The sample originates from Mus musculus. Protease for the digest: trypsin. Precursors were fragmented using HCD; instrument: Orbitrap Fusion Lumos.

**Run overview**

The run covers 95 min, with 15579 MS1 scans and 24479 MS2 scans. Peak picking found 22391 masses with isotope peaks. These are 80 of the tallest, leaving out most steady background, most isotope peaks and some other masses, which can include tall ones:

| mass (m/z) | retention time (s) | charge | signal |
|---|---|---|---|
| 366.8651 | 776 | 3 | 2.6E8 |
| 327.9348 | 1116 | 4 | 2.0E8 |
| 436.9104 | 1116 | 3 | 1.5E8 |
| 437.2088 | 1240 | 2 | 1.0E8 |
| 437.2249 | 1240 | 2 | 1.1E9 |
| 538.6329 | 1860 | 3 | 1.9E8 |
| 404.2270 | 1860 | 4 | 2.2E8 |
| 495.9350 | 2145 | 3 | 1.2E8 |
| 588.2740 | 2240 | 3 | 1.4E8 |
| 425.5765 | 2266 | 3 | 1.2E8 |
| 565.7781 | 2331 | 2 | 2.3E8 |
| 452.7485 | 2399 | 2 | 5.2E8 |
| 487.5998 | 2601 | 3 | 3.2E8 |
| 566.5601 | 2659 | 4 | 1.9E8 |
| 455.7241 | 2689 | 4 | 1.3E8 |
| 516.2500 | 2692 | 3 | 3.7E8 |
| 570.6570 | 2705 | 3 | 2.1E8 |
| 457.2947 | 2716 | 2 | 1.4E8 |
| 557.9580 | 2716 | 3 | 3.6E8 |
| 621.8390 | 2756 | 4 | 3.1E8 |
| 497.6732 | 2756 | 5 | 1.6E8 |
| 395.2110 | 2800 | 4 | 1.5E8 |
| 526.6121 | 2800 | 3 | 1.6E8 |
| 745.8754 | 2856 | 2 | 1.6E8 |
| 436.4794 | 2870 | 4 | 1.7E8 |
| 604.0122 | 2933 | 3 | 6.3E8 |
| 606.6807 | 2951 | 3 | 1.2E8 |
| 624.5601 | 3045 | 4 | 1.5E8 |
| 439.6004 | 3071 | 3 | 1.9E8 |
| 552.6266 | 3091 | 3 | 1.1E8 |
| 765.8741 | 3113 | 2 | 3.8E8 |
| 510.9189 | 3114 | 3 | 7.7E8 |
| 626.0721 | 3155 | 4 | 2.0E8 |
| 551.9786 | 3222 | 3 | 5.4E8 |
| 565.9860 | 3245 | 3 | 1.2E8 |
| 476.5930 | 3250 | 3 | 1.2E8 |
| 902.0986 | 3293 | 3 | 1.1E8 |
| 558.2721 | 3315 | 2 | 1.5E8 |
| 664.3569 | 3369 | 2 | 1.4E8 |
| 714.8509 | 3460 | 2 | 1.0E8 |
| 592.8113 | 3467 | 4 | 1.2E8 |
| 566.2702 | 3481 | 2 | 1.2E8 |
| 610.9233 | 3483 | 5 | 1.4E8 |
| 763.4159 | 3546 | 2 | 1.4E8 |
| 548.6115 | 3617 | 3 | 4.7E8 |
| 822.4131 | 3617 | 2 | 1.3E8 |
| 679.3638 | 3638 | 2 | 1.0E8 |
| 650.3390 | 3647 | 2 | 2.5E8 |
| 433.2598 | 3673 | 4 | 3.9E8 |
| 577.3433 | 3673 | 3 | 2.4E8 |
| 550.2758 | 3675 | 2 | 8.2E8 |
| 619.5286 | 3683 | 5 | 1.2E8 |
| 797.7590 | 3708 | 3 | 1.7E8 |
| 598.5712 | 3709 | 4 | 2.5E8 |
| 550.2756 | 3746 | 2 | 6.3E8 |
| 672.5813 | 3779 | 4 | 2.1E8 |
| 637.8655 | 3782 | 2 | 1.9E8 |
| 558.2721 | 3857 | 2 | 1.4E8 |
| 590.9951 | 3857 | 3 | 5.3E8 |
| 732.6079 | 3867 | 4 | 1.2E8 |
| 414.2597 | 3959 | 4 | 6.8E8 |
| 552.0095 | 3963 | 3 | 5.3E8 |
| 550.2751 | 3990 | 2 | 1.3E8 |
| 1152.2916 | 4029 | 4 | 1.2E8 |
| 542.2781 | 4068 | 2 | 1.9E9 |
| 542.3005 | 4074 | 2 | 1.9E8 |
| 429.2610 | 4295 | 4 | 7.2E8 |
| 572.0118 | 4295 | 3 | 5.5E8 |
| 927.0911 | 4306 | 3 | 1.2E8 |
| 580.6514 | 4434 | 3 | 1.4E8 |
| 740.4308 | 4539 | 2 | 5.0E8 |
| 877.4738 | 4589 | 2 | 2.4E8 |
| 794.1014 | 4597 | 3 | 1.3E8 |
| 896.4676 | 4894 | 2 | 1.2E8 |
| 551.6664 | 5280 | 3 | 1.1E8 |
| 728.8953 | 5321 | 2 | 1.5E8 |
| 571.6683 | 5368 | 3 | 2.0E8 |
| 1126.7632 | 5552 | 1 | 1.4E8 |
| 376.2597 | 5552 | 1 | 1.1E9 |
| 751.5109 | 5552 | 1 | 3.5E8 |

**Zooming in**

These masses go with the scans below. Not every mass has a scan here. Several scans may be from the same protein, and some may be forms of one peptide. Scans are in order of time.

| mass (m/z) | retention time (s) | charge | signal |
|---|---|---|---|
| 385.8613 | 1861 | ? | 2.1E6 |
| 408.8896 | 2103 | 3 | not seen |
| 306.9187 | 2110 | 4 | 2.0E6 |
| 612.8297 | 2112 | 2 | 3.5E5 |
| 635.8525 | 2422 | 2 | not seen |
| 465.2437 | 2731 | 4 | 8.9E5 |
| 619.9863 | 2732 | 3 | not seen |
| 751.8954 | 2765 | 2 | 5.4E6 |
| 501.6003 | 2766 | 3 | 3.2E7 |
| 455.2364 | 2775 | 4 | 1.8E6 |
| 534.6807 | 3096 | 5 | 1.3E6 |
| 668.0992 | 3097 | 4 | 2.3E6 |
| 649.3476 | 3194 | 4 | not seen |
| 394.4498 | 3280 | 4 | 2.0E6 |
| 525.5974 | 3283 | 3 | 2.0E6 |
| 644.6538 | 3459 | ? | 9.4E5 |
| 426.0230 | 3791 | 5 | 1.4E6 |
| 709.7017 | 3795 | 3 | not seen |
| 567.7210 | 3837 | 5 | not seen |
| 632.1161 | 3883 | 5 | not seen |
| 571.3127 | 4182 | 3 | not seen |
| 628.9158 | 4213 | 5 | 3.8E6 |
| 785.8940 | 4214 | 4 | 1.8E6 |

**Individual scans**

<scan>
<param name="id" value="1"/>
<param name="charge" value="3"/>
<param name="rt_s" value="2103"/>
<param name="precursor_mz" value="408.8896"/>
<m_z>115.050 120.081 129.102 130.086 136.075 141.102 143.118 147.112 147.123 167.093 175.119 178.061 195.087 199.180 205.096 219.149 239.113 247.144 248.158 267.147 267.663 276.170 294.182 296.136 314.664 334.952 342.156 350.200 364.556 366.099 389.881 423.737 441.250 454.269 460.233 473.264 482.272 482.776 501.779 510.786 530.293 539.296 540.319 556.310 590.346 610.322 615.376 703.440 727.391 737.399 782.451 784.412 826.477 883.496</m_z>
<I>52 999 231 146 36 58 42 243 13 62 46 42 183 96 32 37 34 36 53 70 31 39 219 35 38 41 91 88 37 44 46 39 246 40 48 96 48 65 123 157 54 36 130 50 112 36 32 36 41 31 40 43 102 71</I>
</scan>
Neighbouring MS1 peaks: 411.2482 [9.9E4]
Plausible peptides:
1) FGHTK[+114.0429]VFFK (prob. 0.99)
Source protein: Myosin-4 (Myh4, Q5SX39) (or a close relative)
Fragment assignments: imm F (120.081); y3 (441.250); y1 (147.112); y1-18 (129.102); y2 (294.182); int(GH) (195.087); y7^2 (510.786); y1-17 (130.086); y4 (540.319); y7-18^2 (501.779); b3 (342.156); y6 (883.496); int(GH-28) (167.093); y8-18^2 (530.293); b6 (784.412); y5 (782.451); y2-18 (276.170); int(VF-28) (219.149); y8^2 (539.296); int(VF) (247.144); int(GHT) (296.136); int(HT) (239.113); b2 (205.096)

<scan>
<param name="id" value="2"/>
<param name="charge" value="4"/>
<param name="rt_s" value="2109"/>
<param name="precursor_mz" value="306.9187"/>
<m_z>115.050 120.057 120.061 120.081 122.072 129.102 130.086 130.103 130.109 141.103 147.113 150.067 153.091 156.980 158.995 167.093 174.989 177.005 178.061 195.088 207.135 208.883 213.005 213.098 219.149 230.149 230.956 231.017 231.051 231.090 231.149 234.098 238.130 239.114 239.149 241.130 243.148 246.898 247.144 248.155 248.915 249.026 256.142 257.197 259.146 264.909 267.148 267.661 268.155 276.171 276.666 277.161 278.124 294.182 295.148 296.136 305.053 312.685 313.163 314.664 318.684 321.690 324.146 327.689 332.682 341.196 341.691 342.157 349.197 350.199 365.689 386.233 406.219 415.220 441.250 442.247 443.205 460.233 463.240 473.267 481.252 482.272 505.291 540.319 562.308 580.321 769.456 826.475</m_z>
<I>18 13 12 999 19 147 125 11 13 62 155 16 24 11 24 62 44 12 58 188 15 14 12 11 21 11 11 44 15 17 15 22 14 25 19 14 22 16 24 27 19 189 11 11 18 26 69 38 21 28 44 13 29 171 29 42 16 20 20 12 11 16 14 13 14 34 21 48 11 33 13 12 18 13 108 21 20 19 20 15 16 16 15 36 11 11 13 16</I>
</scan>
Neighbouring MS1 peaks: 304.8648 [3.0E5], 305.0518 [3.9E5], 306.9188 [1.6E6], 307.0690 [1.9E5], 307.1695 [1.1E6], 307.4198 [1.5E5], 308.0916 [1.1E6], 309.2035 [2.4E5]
The same neutral mass as scan 1, at another charge and at about the same time. Recurring here: scan 1's b3, y1, y2, y3 and y4.
Plausible peptides:
1) FGHTK[+114.0429]VFFK (prob. 0.99)
Source protein: Myosin-4 (Myh4, Q5SX39) (or a close relative)
Fragment assignments: imm F (120.081); int(GH) (195.088); y2 (294.182); y1 (147.113); y1-18 (129.102); y1-17 (130.086); y3 (441.250); int(FF-28) (267.148); int(GH-28) (167.093); b3 (342.157); int(GHT) (296.136); y4 (540.319); int(FF) (295.148); int(GHT-18) (278.124); y2-18 (276.171); int(HT) (239.114); int(VF) (247.144); int(VF-28) (219.149); int(HTK[+114.0429]-18) (463.240); b4 (443.205); int(HTK[+114.0429]) (481.252); b3-18 (324.146); int(HTK[+114.0429]V) (580.321); b4-18^2 (213.098)

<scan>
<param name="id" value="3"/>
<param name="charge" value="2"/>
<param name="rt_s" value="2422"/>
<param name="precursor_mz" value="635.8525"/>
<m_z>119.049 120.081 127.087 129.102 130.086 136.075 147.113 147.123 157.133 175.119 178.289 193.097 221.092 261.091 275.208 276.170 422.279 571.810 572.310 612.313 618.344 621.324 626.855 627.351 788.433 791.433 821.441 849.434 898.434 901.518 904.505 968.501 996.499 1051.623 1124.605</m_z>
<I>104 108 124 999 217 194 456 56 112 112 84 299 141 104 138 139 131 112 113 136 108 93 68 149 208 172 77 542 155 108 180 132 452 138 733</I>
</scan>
Plausible peptides:
1) GYLMRVEFKK (prob. 0.98)
Source protein: Myosin-4 (Myh4, Q5SX39)
Fragment assignments: y1-18 (129.102); b9 (1124.605); b7 (849.434); y1 (147.113); b8 (996.499); a2 (193.097); y1-17 (130.086); imm Y (136.075); parent-17^2 (627.351); b2 (221.092); int(FK) (276.170); y2 (275.208); a8 (968.501); y3 (422.279); imm F (120.081); b5 (621.324); a7 (821.441); parent-18^2 (626.855)

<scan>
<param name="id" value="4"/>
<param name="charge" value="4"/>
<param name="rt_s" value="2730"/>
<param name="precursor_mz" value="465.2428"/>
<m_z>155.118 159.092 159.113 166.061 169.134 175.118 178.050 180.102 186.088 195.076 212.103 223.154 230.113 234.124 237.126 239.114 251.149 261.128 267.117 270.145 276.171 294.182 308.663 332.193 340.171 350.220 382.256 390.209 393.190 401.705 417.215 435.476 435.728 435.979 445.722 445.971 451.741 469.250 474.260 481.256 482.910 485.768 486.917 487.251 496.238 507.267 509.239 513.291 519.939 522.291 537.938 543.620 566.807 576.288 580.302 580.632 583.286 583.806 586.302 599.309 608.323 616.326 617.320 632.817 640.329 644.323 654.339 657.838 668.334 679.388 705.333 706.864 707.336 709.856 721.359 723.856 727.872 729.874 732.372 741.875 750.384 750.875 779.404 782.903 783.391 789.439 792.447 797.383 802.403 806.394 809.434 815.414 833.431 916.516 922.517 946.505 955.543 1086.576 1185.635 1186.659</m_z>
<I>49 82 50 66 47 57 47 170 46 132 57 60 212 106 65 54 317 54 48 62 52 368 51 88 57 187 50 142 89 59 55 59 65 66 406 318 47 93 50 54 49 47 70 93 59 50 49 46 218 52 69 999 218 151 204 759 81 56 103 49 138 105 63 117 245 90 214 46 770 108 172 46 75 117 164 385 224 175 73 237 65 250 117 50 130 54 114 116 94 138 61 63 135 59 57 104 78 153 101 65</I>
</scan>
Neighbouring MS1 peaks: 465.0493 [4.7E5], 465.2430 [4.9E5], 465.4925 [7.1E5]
Plausible peptides:
1) TQAVC[+57.0215]RGYLMRVEFK (prob. 0.99)
Source protein: Myosin-4 (Myh4, Q5SX39)
Fragment assignments: y13^3 (543.620); y2 (294.182); y12^3 (519.939); b2 (230.113); y11^2 (729.874); y11-17^2 (721.359); y12^4 (390.209); y12^2 (779.404); b12-17^2 (709.856); y14^3 (586.302); y11^3 isotope (487.251); y11^3 (486.917); y6 (809.434); b2-18 (212.103); y7 (922.517); y2-18 (276.171); y4 (522.291)

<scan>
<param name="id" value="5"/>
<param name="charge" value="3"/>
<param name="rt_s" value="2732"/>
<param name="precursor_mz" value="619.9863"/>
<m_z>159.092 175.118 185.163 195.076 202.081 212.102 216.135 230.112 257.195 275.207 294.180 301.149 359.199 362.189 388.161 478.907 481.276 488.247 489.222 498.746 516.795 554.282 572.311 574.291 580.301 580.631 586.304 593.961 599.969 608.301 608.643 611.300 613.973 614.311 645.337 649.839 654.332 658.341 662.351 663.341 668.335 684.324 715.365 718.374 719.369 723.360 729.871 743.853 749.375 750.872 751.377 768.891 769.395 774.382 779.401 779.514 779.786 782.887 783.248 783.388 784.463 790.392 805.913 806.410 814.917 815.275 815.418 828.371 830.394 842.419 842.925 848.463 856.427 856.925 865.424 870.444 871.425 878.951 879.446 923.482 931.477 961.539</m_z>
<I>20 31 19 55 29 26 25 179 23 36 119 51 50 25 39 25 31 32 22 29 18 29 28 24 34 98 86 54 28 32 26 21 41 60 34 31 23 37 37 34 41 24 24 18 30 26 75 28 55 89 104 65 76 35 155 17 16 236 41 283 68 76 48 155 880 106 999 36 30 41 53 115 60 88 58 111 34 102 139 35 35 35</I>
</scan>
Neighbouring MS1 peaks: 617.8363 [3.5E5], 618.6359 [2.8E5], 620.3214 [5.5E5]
Same neutral mass as scan 4, in a different charge state and at about the same time. The peaks in common include that scan's b2, y2, y11^2, y12^2 and y14^3.
Plausible peptides:
1) TQAVC[+57.0215]RGYLMRVEFK (prob. 0.99)
Source protein: Myosin-4 (Myh4, Q5SX39)
Fragment assignments: y13^2 isotope (815.418); y13^2 (814.917); b13^2 isotope (783.388); b13^2 (782.887); b2 (230.112); y13-17^2 (806.410); y12^2 (779.401); y14^2 isotope (879.446); y2 (294.180); y14-17^2 (870.444); y14^2 (878.951); b14^2 isotope (856.925); y14^3 (586.304); y11^2 (729.871); parent-17^3 (614.311); b14^2 (856.427); b3 (301.149); y13-18^2 (805.913); parent-18^3 (613.973); b13-17^2 (774.382); b2-18 (212.102); b12^2 (718.374)

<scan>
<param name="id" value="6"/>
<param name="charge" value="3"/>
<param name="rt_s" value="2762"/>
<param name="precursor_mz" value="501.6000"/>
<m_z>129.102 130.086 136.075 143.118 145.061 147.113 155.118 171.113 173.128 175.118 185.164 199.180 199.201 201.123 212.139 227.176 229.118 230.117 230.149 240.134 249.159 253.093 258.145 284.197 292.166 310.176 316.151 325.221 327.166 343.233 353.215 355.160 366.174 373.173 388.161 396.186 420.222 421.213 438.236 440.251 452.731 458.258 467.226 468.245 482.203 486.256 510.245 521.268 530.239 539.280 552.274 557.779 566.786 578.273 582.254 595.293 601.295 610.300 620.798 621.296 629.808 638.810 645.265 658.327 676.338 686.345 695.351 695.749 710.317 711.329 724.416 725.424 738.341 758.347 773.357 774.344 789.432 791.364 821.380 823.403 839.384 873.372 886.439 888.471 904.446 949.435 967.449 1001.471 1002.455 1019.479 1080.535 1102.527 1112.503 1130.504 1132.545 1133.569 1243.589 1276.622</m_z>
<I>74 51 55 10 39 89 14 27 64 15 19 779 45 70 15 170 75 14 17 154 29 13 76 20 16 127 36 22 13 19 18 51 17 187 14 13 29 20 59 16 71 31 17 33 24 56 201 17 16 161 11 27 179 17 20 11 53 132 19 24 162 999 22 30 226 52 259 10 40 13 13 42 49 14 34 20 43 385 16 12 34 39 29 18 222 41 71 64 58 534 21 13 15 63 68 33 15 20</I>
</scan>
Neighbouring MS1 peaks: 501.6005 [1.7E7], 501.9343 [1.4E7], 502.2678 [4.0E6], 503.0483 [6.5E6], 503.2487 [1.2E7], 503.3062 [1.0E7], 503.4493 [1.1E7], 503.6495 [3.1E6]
Plausible peptides:
1) LLGSIDIDHTQYK (prob. 0.99)
Source protein: Myosin-4 (Myh4, Q5SX39) (or a close relative)
Fragment assignments: y11^2 (638.810); a2 (199.180); y8 (1019.479); y6 (791.364); y12^2 (695.351); y5 (676.338); y7 (904.446); y8^2 (510.245); int(GSID) (373.173); y9^2 (566.786); b2 (227.176); y11-18^2 (629.808); y4 (539.280); int(LGS-18) (240.134); y10^2 (610.300); y2 (310.176); y1 (147.113); int(LGS) (258.145); int(ID) (229.118); y1-18 (129.102); y7^2 (452.731); int(SI) (201.123); y9 (1132.545); y8-18 (1001.471); int(SI-28) (173.128); y3 (438.236); y8-17 (1002.455); imm Y (136.075); y10-18^2 (601.295); y12-18^2 (686.345); y1-17 (130.086); int(GS) (145.061); int(SID) (316.151); y6-18 (773.357); y5-18 (658.327); y3-18 (420.222); y7-18 (886.439); int(LG) (171.113); y9-18^2 (557.779); y3-17 (421.213); b3 (284.197); y11 (1276.622); y6-17 (774.344); b4-18 (353.215); int(IDH) (366.174); int(IDHT) (467.226); y4-18 (521.268); y2-18 (292.166); y6^2 (396.186); int(DH) (253.093); int(LG-28) (143.118)

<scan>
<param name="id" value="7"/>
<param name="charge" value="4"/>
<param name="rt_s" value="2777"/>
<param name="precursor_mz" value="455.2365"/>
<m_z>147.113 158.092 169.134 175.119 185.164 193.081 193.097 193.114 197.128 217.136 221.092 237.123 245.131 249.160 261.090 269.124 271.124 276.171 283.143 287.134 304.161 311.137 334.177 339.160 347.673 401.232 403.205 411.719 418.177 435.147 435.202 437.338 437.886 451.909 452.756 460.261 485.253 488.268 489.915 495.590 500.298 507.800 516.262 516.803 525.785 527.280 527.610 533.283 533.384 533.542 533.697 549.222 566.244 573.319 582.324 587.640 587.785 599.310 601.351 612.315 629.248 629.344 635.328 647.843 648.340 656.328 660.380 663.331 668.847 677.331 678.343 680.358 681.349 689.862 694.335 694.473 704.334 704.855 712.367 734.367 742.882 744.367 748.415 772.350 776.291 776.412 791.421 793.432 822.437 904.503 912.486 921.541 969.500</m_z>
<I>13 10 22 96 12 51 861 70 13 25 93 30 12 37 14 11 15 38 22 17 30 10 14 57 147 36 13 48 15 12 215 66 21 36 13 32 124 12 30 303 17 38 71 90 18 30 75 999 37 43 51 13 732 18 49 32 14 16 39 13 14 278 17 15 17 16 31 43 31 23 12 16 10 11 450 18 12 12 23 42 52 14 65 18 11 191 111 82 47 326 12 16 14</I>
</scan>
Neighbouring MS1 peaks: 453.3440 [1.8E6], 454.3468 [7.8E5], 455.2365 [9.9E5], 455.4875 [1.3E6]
Compared with scan 3, this peptide measures about 547.23 Da heavier. Shared peaks include scan 3's b2. Moved by the same mass: scan 3's y1 to 694.335 (y5 here), y2 to 822.437 (y6 here), y3 to 969.500 (y7 here).
Plausible peptides:
1) GYLMRVEFKKMMER (prob. 0.99)
Source protein: Myosin-4 (Myh4, Q5SX39)
Fragment assignments: y12^3 (533.283); a2 (193.097); y4 (566.244); y5 (694.335); y11^3 (495.590); y3 (435.202); y5^2 (347.673); y7^2 (485.253); y1 (175.119); b2 (221.092); int(MRVE) (516.262); y5-17^2 (339.160); y11^2 (742.882); y6^2 (411.719); y6 (822.437); y11-17^2 (734.367); int(FK) (276.171); y10^3 (451.909); int(LMR) (401.232); y13^3 (587.640); y10-17^2 (668.847); y2 (304.161); int(LM-28) (217.136); y2-17 (287.134); int(LMRV) (500.298); y9^2 (599.310); y3-17 (418.177); y7 (969.500); b3 (334.177); int(ME) (261.090); y4-17 (549.222); y6-17^2 (403.205); int(LM) (245.131); y1-17 (158.092)

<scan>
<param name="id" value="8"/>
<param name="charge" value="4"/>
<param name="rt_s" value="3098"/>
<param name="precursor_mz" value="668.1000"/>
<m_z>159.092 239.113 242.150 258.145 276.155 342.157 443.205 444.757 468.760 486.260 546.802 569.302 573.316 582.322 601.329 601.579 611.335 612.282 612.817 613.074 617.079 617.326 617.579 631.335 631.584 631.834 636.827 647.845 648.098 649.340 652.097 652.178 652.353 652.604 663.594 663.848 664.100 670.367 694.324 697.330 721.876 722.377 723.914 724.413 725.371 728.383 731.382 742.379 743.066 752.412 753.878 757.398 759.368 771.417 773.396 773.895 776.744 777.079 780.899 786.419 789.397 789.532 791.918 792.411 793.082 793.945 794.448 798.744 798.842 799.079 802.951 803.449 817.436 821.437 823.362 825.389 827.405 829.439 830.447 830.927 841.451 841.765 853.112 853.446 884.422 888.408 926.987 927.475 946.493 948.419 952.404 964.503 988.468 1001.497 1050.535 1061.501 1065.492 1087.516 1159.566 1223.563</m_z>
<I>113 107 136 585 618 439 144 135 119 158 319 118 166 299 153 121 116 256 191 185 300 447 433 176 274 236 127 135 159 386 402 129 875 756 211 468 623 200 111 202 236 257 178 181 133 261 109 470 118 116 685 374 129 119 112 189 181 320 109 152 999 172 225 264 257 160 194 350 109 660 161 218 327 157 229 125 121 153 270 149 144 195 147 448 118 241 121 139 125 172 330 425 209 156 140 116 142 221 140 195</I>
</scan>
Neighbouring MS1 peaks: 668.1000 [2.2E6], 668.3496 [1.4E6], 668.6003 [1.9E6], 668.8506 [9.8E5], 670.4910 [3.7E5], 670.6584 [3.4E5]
Plausible peptides:
1) FGHTKVFFKAGLLGTLEEM[+15.9949]RDEK (prob. 0.99)
Source protein: Myosin-4 (Myh4, Q5SX39)
Fragment assignments: y14^2 (789.397); b6-18 (652.353); y13^2 (753.878); b21^3 isotope (799.079); parent-17^4 isotope (664.100); y2 (276.155); y2-18 (258.145); parent-17^4 (663.848); y15^2 (853.446); y21^4 isotope (617.326); b3 (342.157); y21^4 2nd isotope (617.579); b8 (964.503); parent-64^4 (652.097); y14-64^2 (757.398); b21^3 (798.744); y7 (952.404); b7 (817.436); y20^3 isotope (777.079); b9^2 (546.802); y21^4 (617.079); b10^2 (582.322); y22^4 isotope (631.584); y13-64^2 isotope (722.377); y10^2 (612.282); y7-64 (888.408); y13-64^2 (721.876); y22^4 2nd isotope (631.834); y6 (823.362); b15^2 isotope (803.449); parent-18^4 (663.594); b6 (670.367); b22^3 (841.765); y10 (1223.563); b15-17^2 (794.448); b13^2 isotope (724.413); y20^3 (776.744); b13^2 (723.914); y22^4 (631.335); b10-18^2 (573.316); b15^2 (802.951); b15-18^2 (793.945); y8-64 (1001.497); b4 (443.205); y22^3 (841.451); y8 (1065.492); y10-64 (1159.566); int(AGL) (242.150); y12^2 (725.371); y6-64 (759.368); b8-18 (946.493); y16^2 (926.987); y15^3 (569.302); y19^3 (743.066); y5 (694.324); int(HT) (239.113)

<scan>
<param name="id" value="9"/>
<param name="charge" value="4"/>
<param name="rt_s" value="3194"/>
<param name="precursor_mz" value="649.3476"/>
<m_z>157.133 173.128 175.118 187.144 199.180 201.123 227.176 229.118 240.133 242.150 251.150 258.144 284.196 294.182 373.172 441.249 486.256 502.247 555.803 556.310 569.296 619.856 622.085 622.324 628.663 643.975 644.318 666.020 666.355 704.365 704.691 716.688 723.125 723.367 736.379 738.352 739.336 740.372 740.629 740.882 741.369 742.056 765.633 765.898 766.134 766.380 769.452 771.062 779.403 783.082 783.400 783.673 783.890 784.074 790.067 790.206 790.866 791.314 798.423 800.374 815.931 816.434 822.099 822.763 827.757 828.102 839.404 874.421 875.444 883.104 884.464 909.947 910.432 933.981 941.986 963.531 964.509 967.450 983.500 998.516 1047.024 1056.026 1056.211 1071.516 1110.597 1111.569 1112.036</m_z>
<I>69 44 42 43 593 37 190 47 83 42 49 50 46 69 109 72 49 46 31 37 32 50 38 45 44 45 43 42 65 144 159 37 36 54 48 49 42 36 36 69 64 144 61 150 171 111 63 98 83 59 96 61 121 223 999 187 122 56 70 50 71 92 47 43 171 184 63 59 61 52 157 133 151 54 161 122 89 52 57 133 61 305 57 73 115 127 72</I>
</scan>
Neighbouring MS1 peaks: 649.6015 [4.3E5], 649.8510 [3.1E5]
Against scan 6, this peptide measures about 1091.58 Da heavier. Recurring here: scan 6's b2 and b3. Moved by the same mass, divided by the ion's charge: that scan's y6^2 to 941.986 (y15^2 here), y7^2 to 998.516 (y16^2 here), y8^2 to 1056.026 (y17^2 here).
Plausible peptides:
1) LLGSIDIDHTQYKFGHTKVFFK (prob. 0.99)
Source protein: Myosin-4 (Myh4, Q5SX39) (or a close relative)
Fragment assignments: y20^3 (790.067); a2 (199.180); y17^2 (1056.026); b2 (227.176); y21^3 (827.757); y15^2 (941.986); y14^2 (884.464); y18^3 (742.056); y17^3 (704.365); y16^2 (998.516); y8 (963.531); y9 (1110.597); int(GSID) (373.172); y19^3 (771.062); b14^2 (816.434); b9 (964.509); int(LGS-18) (240.133); y3 (441.249); y13^2 (815.931); y2 (294.182); y16^3 isotope (666.355); y6 (769.452); y17-18^2 (1047.024); y10^2 (619.856); int(LGS) (258.144); int(ID) (229.118); b3 (284.196); int(SI-28) (173.128); y16^3 (666.020); int(SI) (201.123); y9^2 (555.803)

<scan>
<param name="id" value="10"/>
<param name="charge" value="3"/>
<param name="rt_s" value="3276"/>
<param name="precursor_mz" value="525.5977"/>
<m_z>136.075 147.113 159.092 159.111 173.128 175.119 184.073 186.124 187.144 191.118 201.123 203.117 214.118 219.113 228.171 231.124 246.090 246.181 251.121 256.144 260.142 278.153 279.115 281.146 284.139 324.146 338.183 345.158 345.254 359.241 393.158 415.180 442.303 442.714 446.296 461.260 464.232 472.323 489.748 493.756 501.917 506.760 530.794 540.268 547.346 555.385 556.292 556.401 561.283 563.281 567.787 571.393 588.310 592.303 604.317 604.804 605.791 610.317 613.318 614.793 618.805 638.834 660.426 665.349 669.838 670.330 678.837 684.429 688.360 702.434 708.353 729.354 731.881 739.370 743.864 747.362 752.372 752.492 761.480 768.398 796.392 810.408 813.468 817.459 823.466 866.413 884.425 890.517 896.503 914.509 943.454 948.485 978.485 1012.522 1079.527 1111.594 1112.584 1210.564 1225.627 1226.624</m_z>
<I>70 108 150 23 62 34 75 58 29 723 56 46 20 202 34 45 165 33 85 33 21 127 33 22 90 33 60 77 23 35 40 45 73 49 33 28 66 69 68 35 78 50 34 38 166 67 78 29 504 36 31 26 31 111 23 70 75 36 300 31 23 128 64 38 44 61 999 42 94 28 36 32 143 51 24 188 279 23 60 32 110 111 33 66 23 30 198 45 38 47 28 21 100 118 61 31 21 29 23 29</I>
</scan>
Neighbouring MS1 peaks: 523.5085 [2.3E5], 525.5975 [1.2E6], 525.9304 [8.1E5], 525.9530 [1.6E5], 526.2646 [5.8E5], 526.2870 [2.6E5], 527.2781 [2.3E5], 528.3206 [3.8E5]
Plausible peptides:
1) AFMNVKHWPWMK (prob. 0.99)
Source protein: Myosin-4 (Myh4, Q5SX39) (or a close relative)
Fragment assignments: y10^2 (678.837); a2 (191.118); y4 (561.283); y9^2 (613.318); y11^2 (752.372); b2 (219.113); y6 (884.425); y5 (747.362); int(MN) (246.090); imm W (159.092); y2 (278.153); y7 (1012.522); b7-18 (810.408); y1 (147.113); int(WP) (284.139); int(FM-28) (251.121); y11^3 (501.917); y8^2 (556.292); int(MNV) (345.158); y9-17^2 (604.804); y3 (464.232); y10-17^2 (670.330); int(NV-28) (186.124); y7^2 (506.760); y6^2 (442.714); int(PWM) (415.180); int(FMN) (393.158); int(VK) (228.171); int(HW) (324.146); int(FM) (279.115); int(WP-28) (256.144); y8 (1111.594); y9 isotope (1226.624); y11-17^2 (743.864); y9 (1225.627); y4^2 (281.146); y2-18 (260.142); int(NV) (214.118)

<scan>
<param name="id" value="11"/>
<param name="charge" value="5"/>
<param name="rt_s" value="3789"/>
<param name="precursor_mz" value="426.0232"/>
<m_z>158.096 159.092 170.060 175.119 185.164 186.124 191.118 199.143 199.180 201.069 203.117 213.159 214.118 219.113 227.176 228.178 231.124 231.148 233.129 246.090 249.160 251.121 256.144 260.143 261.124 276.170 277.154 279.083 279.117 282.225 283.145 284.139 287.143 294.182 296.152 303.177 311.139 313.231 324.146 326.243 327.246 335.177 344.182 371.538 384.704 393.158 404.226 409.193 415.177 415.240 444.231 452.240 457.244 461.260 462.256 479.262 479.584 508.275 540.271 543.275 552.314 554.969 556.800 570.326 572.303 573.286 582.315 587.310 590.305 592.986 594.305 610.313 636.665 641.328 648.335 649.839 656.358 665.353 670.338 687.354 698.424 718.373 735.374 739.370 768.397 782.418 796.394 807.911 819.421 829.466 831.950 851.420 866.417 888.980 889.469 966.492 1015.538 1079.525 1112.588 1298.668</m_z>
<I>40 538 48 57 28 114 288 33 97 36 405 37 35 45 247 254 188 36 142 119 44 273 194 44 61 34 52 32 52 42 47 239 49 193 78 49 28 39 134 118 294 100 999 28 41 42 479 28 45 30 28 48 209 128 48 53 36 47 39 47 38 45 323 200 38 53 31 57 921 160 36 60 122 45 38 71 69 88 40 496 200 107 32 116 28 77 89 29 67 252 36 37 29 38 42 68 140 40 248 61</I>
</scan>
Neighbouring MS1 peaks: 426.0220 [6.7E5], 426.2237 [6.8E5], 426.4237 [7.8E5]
Compared with scan 10, this peptide measures about 551.31 Da heavier. Recurring here: that scan's b2. Moved by the same mass, divided by the ion's charge: scan 10's y1 to 698.424 (y5 here), y2 to 829.466 (y6 here), y3 to 1015.538 (y7 here), y4 to 1112.588 (y8 here), y4^2 to 556.800 (y8^2 here).
Plausible peptides:
1) AFMNVKHWPWMKLYFK (prob. 0.99)
Source protein: Myosin-4 (Myh4, Q5SX39) (or a close relative)
Fragment assignments: imm W (159.092); y8^2 (556.800); a2 (191.118); y6 (829.466); y8 (1112.588); y3 (457.244); y4 (570.326); y5 (698.424); y2 (294.182); y13^3 (592.986); y7 (1015.538); y14^3 (636.665); y10^2 (718.373); y11^2 (782.418); y9^2 (649.839); int(PWMKL) (656.358); int(PWMKLY) (819.421); y9 (1298.668); y6^3 (277.154); int(KHW) (452.240); y7^2 (508.275); int(PWMK) (543.275); b2 (219.113); y9-17^2 (641.328); int(PWM) (415.177); y12^3 (554.969); int(FMN) (393.158); y13^2 (888.980); y4-18 (552.314); y12^2 (831.950); y2-18 (276.170); y6^2 (415.240); y8^3 (371.538)

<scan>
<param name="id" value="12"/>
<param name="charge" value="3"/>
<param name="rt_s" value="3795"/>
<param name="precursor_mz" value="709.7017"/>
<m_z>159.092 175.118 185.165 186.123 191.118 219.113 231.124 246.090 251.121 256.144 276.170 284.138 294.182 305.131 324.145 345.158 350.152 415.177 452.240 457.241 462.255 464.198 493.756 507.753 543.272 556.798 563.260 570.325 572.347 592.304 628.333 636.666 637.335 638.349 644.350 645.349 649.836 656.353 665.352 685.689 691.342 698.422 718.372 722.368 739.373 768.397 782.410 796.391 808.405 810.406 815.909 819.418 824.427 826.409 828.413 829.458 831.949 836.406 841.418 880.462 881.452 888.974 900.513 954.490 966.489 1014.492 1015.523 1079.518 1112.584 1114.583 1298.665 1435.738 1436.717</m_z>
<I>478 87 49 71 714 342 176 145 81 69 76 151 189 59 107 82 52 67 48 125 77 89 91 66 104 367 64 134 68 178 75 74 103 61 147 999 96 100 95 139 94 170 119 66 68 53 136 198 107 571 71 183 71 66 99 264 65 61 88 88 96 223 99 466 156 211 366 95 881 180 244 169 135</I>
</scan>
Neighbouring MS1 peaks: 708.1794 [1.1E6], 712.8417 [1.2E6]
Plausible peptides:
1) AFMNVKHWPWMKLYFK isolated at M+1 (prob. 0.99)
Source protein: Myosin-4 (Myh4, Q5SX39) (or a close relative)
Fragment assignments: y8 (1112.584); a2 (191.118); b7-18 (810.406); imm W (159.092); y14^2 (954.490); y8^2 (556.798); b2 (219.113); y6 (829.458); y9 (1298.665); y13^2 (888.974); b8 (1014.492); y2 (294.182); int(PWMKLY) (819.418); y5 (698.422); y10 (1435.738); int(WP) (284.138); int(MN) (246.090); y15^3 (685.689); y11^2 (782.410); y4 (570.325); y3 (457.241); y10^2 (718.372); int(HW) (324.145); int(PWMK) (543.272); int(PWMKL) (656.353); b7 (828.413); y9^2 (649.836); b4 (464.198); y13-17^2 (880.462); int(MNV) (345.158); y2-18 (276.170); y14^3 (636.666); int(WP-28) (256.144); int(PWM) (415.177); b8^2 (507.753); b13-18^2 (826.409); y12^2 (831.949); b5 (563.260); b3 (350.152); int(KHW) (452.240)

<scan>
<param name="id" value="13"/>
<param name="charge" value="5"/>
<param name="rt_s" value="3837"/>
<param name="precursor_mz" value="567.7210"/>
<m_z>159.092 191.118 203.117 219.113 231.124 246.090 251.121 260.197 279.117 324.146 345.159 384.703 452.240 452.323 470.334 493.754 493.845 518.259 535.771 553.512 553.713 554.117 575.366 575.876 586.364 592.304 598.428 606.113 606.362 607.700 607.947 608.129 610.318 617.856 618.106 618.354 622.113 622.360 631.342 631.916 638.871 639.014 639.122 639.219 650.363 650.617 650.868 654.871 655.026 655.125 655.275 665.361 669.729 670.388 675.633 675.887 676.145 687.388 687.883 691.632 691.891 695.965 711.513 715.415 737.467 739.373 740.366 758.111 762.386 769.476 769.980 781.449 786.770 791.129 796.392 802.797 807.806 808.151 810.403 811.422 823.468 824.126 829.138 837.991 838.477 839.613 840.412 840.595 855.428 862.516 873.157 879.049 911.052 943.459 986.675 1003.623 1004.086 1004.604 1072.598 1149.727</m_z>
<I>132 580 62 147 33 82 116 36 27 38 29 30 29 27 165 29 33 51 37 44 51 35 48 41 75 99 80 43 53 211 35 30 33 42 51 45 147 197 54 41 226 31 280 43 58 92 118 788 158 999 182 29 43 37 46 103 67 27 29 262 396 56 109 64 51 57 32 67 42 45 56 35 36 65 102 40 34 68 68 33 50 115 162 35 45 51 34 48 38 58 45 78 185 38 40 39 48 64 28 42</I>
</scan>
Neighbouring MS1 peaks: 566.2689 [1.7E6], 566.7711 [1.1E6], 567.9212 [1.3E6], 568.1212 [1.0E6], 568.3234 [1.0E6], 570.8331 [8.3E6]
Relative to scan 11, this peptide measures about 708.49 Da heavier. The peaks in common include that scan's b2. Moved by the same mass, divided by the ion's charge: scan 11's y6^2 to 769.476 (y12^2 here), y7^2 to 862.516 (y13^2 here), y8^2 to 911.052 (y14^2 here), y8^3 to 607.700 (y14^3 here), y9^2 to 1004.086 (y15^2 here).
Plausible peptides:
1) AFMNVKHWPWM[+15.9949]KLYFKIKPLLK (prob. 0.99)
Source protein: Myosin-4 (Myh4, Q5SX39) (or a close relative)
Fragment assignments: a2 (191.118); y14^3 (607.700); y14^2 (911.052); y4 (470.334); y19^3 (829.138); b2 (219.113); imm W (159.092); y6 (711.513); y5 (598.428); y14-64^2 (879.049); b7-18 (810.403); y17^3 (758.111); y18^3 (791.129); y16^3 (715.415); y13^2 (862.516); y11^2 (695.965); y12^2 isotope (769.980); y21^5 isotope (553.713); y7 (839.613); y9^2 (575.366); y15^2 (1004.086); y12^2 (769.476); y21^5 (553.512); y15^3 (669.729); y9 (1149.727); y10^2 (631.916); y8 (986.675); y2 (260.197); y8^2 (493.845); int(KHW) (452.240); int(MNV) (345.159); y16^2 (1072.598); y4-18 (452.323)

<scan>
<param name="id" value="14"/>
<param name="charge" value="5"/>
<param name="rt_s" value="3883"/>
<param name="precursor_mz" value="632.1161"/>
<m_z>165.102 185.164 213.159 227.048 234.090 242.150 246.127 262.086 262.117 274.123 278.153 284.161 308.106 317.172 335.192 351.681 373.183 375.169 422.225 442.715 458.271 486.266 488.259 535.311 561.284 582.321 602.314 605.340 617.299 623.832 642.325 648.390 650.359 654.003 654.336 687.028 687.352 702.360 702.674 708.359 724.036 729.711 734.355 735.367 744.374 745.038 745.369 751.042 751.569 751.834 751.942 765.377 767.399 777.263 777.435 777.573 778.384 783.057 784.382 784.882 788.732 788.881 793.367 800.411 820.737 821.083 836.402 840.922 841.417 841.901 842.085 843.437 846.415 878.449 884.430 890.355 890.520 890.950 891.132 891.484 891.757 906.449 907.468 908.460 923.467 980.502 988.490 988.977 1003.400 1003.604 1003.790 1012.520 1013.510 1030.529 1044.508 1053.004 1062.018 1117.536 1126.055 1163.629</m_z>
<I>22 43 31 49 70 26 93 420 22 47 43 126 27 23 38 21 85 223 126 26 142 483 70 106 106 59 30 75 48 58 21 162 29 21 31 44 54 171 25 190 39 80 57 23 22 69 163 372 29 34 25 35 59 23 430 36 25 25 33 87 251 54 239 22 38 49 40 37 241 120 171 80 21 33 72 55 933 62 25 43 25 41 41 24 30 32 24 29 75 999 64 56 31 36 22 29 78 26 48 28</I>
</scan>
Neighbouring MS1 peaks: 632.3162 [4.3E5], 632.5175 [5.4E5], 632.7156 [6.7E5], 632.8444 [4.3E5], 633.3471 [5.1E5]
Against scan 10, the neutral mass is about 1581.77 Da heavier. Recurring here: scan 10's y2, y4, y6, y6^2 and y7.
Plausible peptides:
1) RESIFC[+57.0215]IQYNVRAFM[+15.9949]NVKHWPWMK (prob. 0.99)
Source protein: Myosin-4 (Myh4, Q5SX39) (or a close relative)
Fragment assignments: b4 (486.266); y17^3 (751.042); y18^3 (788.732); b6 (793.367); y16^3 (708.359); y19^3 (842.085); a4 (458.271); y4 (561.284); b3 (373.183); y16^2 (1062.018); y6 (884.430); y7 (1012.520); y17^2 (1126.055); y2 (278.153); b7 (906.449); a7 (878.449); y15^2 (980.502); y15^3 isotope (654.336); y14^2 (923.467); y6^2 (442.715); y17-17^2 (1117.536); b5^2 (317.172); y15^3 (654.003)
Further peaks fit a co-eluting peptide: TC[+57.0215]ILEILSSTK (2+, m/z 632.84): b2 (262.086); y3 (335.192); b3 (375.169); y4 (422.225); y5 (535.311); b5 (617.299); y6 (648.390); y7 (777.435); y8 (890.520); y9 (1003.604); y10 (1163.629)

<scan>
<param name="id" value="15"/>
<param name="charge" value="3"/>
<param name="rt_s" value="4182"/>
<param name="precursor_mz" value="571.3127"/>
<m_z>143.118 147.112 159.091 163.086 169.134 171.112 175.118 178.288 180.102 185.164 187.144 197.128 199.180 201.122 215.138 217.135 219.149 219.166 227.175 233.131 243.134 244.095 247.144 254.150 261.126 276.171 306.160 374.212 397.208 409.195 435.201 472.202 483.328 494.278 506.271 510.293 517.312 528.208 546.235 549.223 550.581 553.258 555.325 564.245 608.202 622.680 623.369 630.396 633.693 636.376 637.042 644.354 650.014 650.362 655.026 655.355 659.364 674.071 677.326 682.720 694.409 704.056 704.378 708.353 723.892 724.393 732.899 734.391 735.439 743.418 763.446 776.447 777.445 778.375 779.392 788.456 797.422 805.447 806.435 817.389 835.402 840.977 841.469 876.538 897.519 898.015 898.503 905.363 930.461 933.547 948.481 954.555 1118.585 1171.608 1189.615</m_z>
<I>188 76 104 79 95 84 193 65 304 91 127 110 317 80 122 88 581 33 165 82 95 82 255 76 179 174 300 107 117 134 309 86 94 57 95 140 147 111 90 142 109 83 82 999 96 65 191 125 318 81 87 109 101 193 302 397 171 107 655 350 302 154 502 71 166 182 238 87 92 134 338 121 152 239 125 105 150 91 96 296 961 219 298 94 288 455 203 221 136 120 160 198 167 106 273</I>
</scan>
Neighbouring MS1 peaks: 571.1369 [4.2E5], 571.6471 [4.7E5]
Plausible peptides:
1) VFFKAGLLGTLEEMR isolated at M+1 (prob. 0.99)
Source protein: Myosin-4 (Myh4, Q5SX39) (or a close relative)
Fragment assignments: y4 (564.245); y7 (835.402); y5 (677.326); a2 (219.149); b7 (763.446); int(LL-28) (199.180); y3 (435.201); y2 (306.160); y7-18 (817.389); y11 (1189.615); b2 (247.144); y6 (778.375); y13^2 (732.899); b6 (650.362); y1 (175.118); int(GL-28) (143.118); y13-17^2 (724.393); int(FK) (276.171); y12^2 (659.364); y10 (1118.585); y13-18^2 (723.892); int(LL) (227.175); y8 (948.481); y14-18^2 (797.422); y8-18 (930.461); y7-18^2 (409.195); int(TL-28) (187.144); int(TL) (215.138); b9 (933.547); int(TL-18) (197.128); y11-18 (1171.608); y14^2 (806.435); int(LE) (243.134); b8 (876.538); y4-18 (546.235); int(GL) (171.112); int(FFKA) (494.278)

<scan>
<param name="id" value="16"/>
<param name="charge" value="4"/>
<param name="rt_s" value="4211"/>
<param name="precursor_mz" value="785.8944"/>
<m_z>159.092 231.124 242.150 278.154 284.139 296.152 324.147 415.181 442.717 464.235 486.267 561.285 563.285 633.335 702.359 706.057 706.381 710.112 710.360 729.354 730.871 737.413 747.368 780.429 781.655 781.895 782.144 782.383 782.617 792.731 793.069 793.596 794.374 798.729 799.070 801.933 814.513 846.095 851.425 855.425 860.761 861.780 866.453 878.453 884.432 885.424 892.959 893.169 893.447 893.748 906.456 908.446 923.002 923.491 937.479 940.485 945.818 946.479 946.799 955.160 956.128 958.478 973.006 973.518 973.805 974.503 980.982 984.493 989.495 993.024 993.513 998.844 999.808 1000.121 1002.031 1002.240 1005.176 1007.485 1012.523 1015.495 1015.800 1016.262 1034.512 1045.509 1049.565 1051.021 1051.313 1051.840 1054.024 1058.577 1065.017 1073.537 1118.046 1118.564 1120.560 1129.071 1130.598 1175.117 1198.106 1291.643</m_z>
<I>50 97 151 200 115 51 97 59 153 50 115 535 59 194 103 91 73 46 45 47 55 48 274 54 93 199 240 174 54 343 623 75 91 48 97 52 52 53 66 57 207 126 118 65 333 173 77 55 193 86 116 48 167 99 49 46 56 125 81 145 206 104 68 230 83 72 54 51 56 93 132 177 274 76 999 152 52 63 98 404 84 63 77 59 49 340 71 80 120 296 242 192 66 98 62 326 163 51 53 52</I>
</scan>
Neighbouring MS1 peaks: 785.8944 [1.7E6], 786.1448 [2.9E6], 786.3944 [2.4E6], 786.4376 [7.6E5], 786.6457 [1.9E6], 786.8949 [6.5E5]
Relative to scan 14, this peptide measures about 16.00 Da lighter. The peaks in common include that scan's b4, b7, y2, y4, y6, y6^2 and y7. Moved by the same mass, divided by the ion's charge: that scan's y16^2 to 1054.024, y17^2 to 1118.046.
Plausible peptides:
1) RESIFC[+57.0215]IQYNVRAFMNVKHWPWMK (prob. 0.99)
Source protein: Myosin-4 (Myh4, Q5SX39) (or a close relative)
Fragment assignments: y4 (561.285); b16^2 (1015.495); y6 (884.432); b18^2 (1129.071); y5 (747.368); b17^2 (1065.017); b20^3 (860.761); y2 (278.154); b5 (633.335); y6^2 (442.717); y16^2 (1054.024); b7 (906.456); b4 (486.267); b15^2 (958.478); y7 (1012.523); b19^3 isotope (799.070); b8 (1034.512); b14^2 (892.959); y17^2 (1118.046); a7 (878.453); b18-17^2 (1120.560); int(PWM) (415.181); y16-17^2 (1045.509); y3 (464.235); imm W (159.092); b19^3 (798.729); b17^3 (710.360)

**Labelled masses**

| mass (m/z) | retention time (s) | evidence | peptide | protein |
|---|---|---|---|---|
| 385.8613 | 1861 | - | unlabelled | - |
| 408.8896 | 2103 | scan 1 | FGHTK[+114.0429]VFFK | Myh4 (or a close relative) |
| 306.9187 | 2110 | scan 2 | FGHTK[+114.0429]VFFK | Myh4 (or a close relative) |
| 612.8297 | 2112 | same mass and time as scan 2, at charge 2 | FGHTK[+114.0429]VFFK | Myh4 (or a close relative) |
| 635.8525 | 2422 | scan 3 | GYLMRVEFKK | Myh4 |
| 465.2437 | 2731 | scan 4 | TQAVC[+57.0215]RGYLMRVEFK | Myh4 |
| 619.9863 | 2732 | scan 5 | TQAVC[+57.0215]RGYLMRVEFK | Myh4 |
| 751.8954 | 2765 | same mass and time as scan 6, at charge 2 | LLGSIDIDHTQYK | Myh4 (or a close relative) |
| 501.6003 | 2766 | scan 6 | LLGSIDIDHTQYK | Myh4 (or a close relative) |
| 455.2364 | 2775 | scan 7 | GYLMRVEFKKMMER | Myh4 |
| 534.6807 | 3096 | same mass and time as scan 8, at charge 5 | FGHTKVFFKAGLLGTLEEM[+15.9949]RDEK | Myh4 |
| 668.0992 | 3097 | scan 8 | FGHTKVFFKAGLLGTLEEM[+15.9949]RDEK | Myh4 |
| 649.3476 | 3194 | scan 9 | LLGSIDIDHTQYKFGHTKVFFK | Myh4 (or a close relative) |
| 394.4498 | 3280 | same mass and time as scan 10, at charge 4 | AFMNVKHWPWMK | Myh4 (or a close relative) |
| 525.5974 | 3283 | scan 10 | AFMNVKHWPWMK | Myh4 (or a close relative) |
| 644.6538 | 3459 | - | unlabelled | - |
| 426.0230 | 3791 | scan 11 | AFMNVKHWPWMKLYFK | Myh4 (or a close relative) |
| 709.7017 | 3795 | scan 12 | AFMNVKHWPWMKLYFK isolated at M+1 | Myh4 (or a close relative) |
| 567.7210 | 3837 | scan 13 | AFMNVKHWPWM[+15.9949]KLYFKIKPLLK | Myh4 (or a close relative) |
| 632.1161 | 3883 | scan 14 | RESIFC[+57.0215]IQYNVRAFM[+15.9949]NVKHWPWMK | Myh4 (or a close relative) |
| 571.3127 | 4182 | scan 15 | VFFKAGLLGTLEEMR isolated at M+1 | Myh4 (or a close relative) |
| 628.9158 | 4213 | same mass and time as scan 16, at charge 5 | RESIFC[+57.0215]IQYNVRAFMNVKHWPWMK | Myh4 (or a close relative) |
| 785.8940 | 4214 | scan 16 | RESIFC[+57.0215]IQYNVRAFMNVKHWPWMK | Myh4 (or a close relative) |

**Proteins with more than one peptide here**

- Scans 1, 2, 3, 4, 5, 6, 7, 8, 9, 10, 11, 12, 13, 14, 15 and 16: 12 peptides of Myosin-4 (Myh4, Q5SX39). These scans cover residues 749-784 and 792-845 of its 1939 residues. 8 of the peptides could also come from a close relative.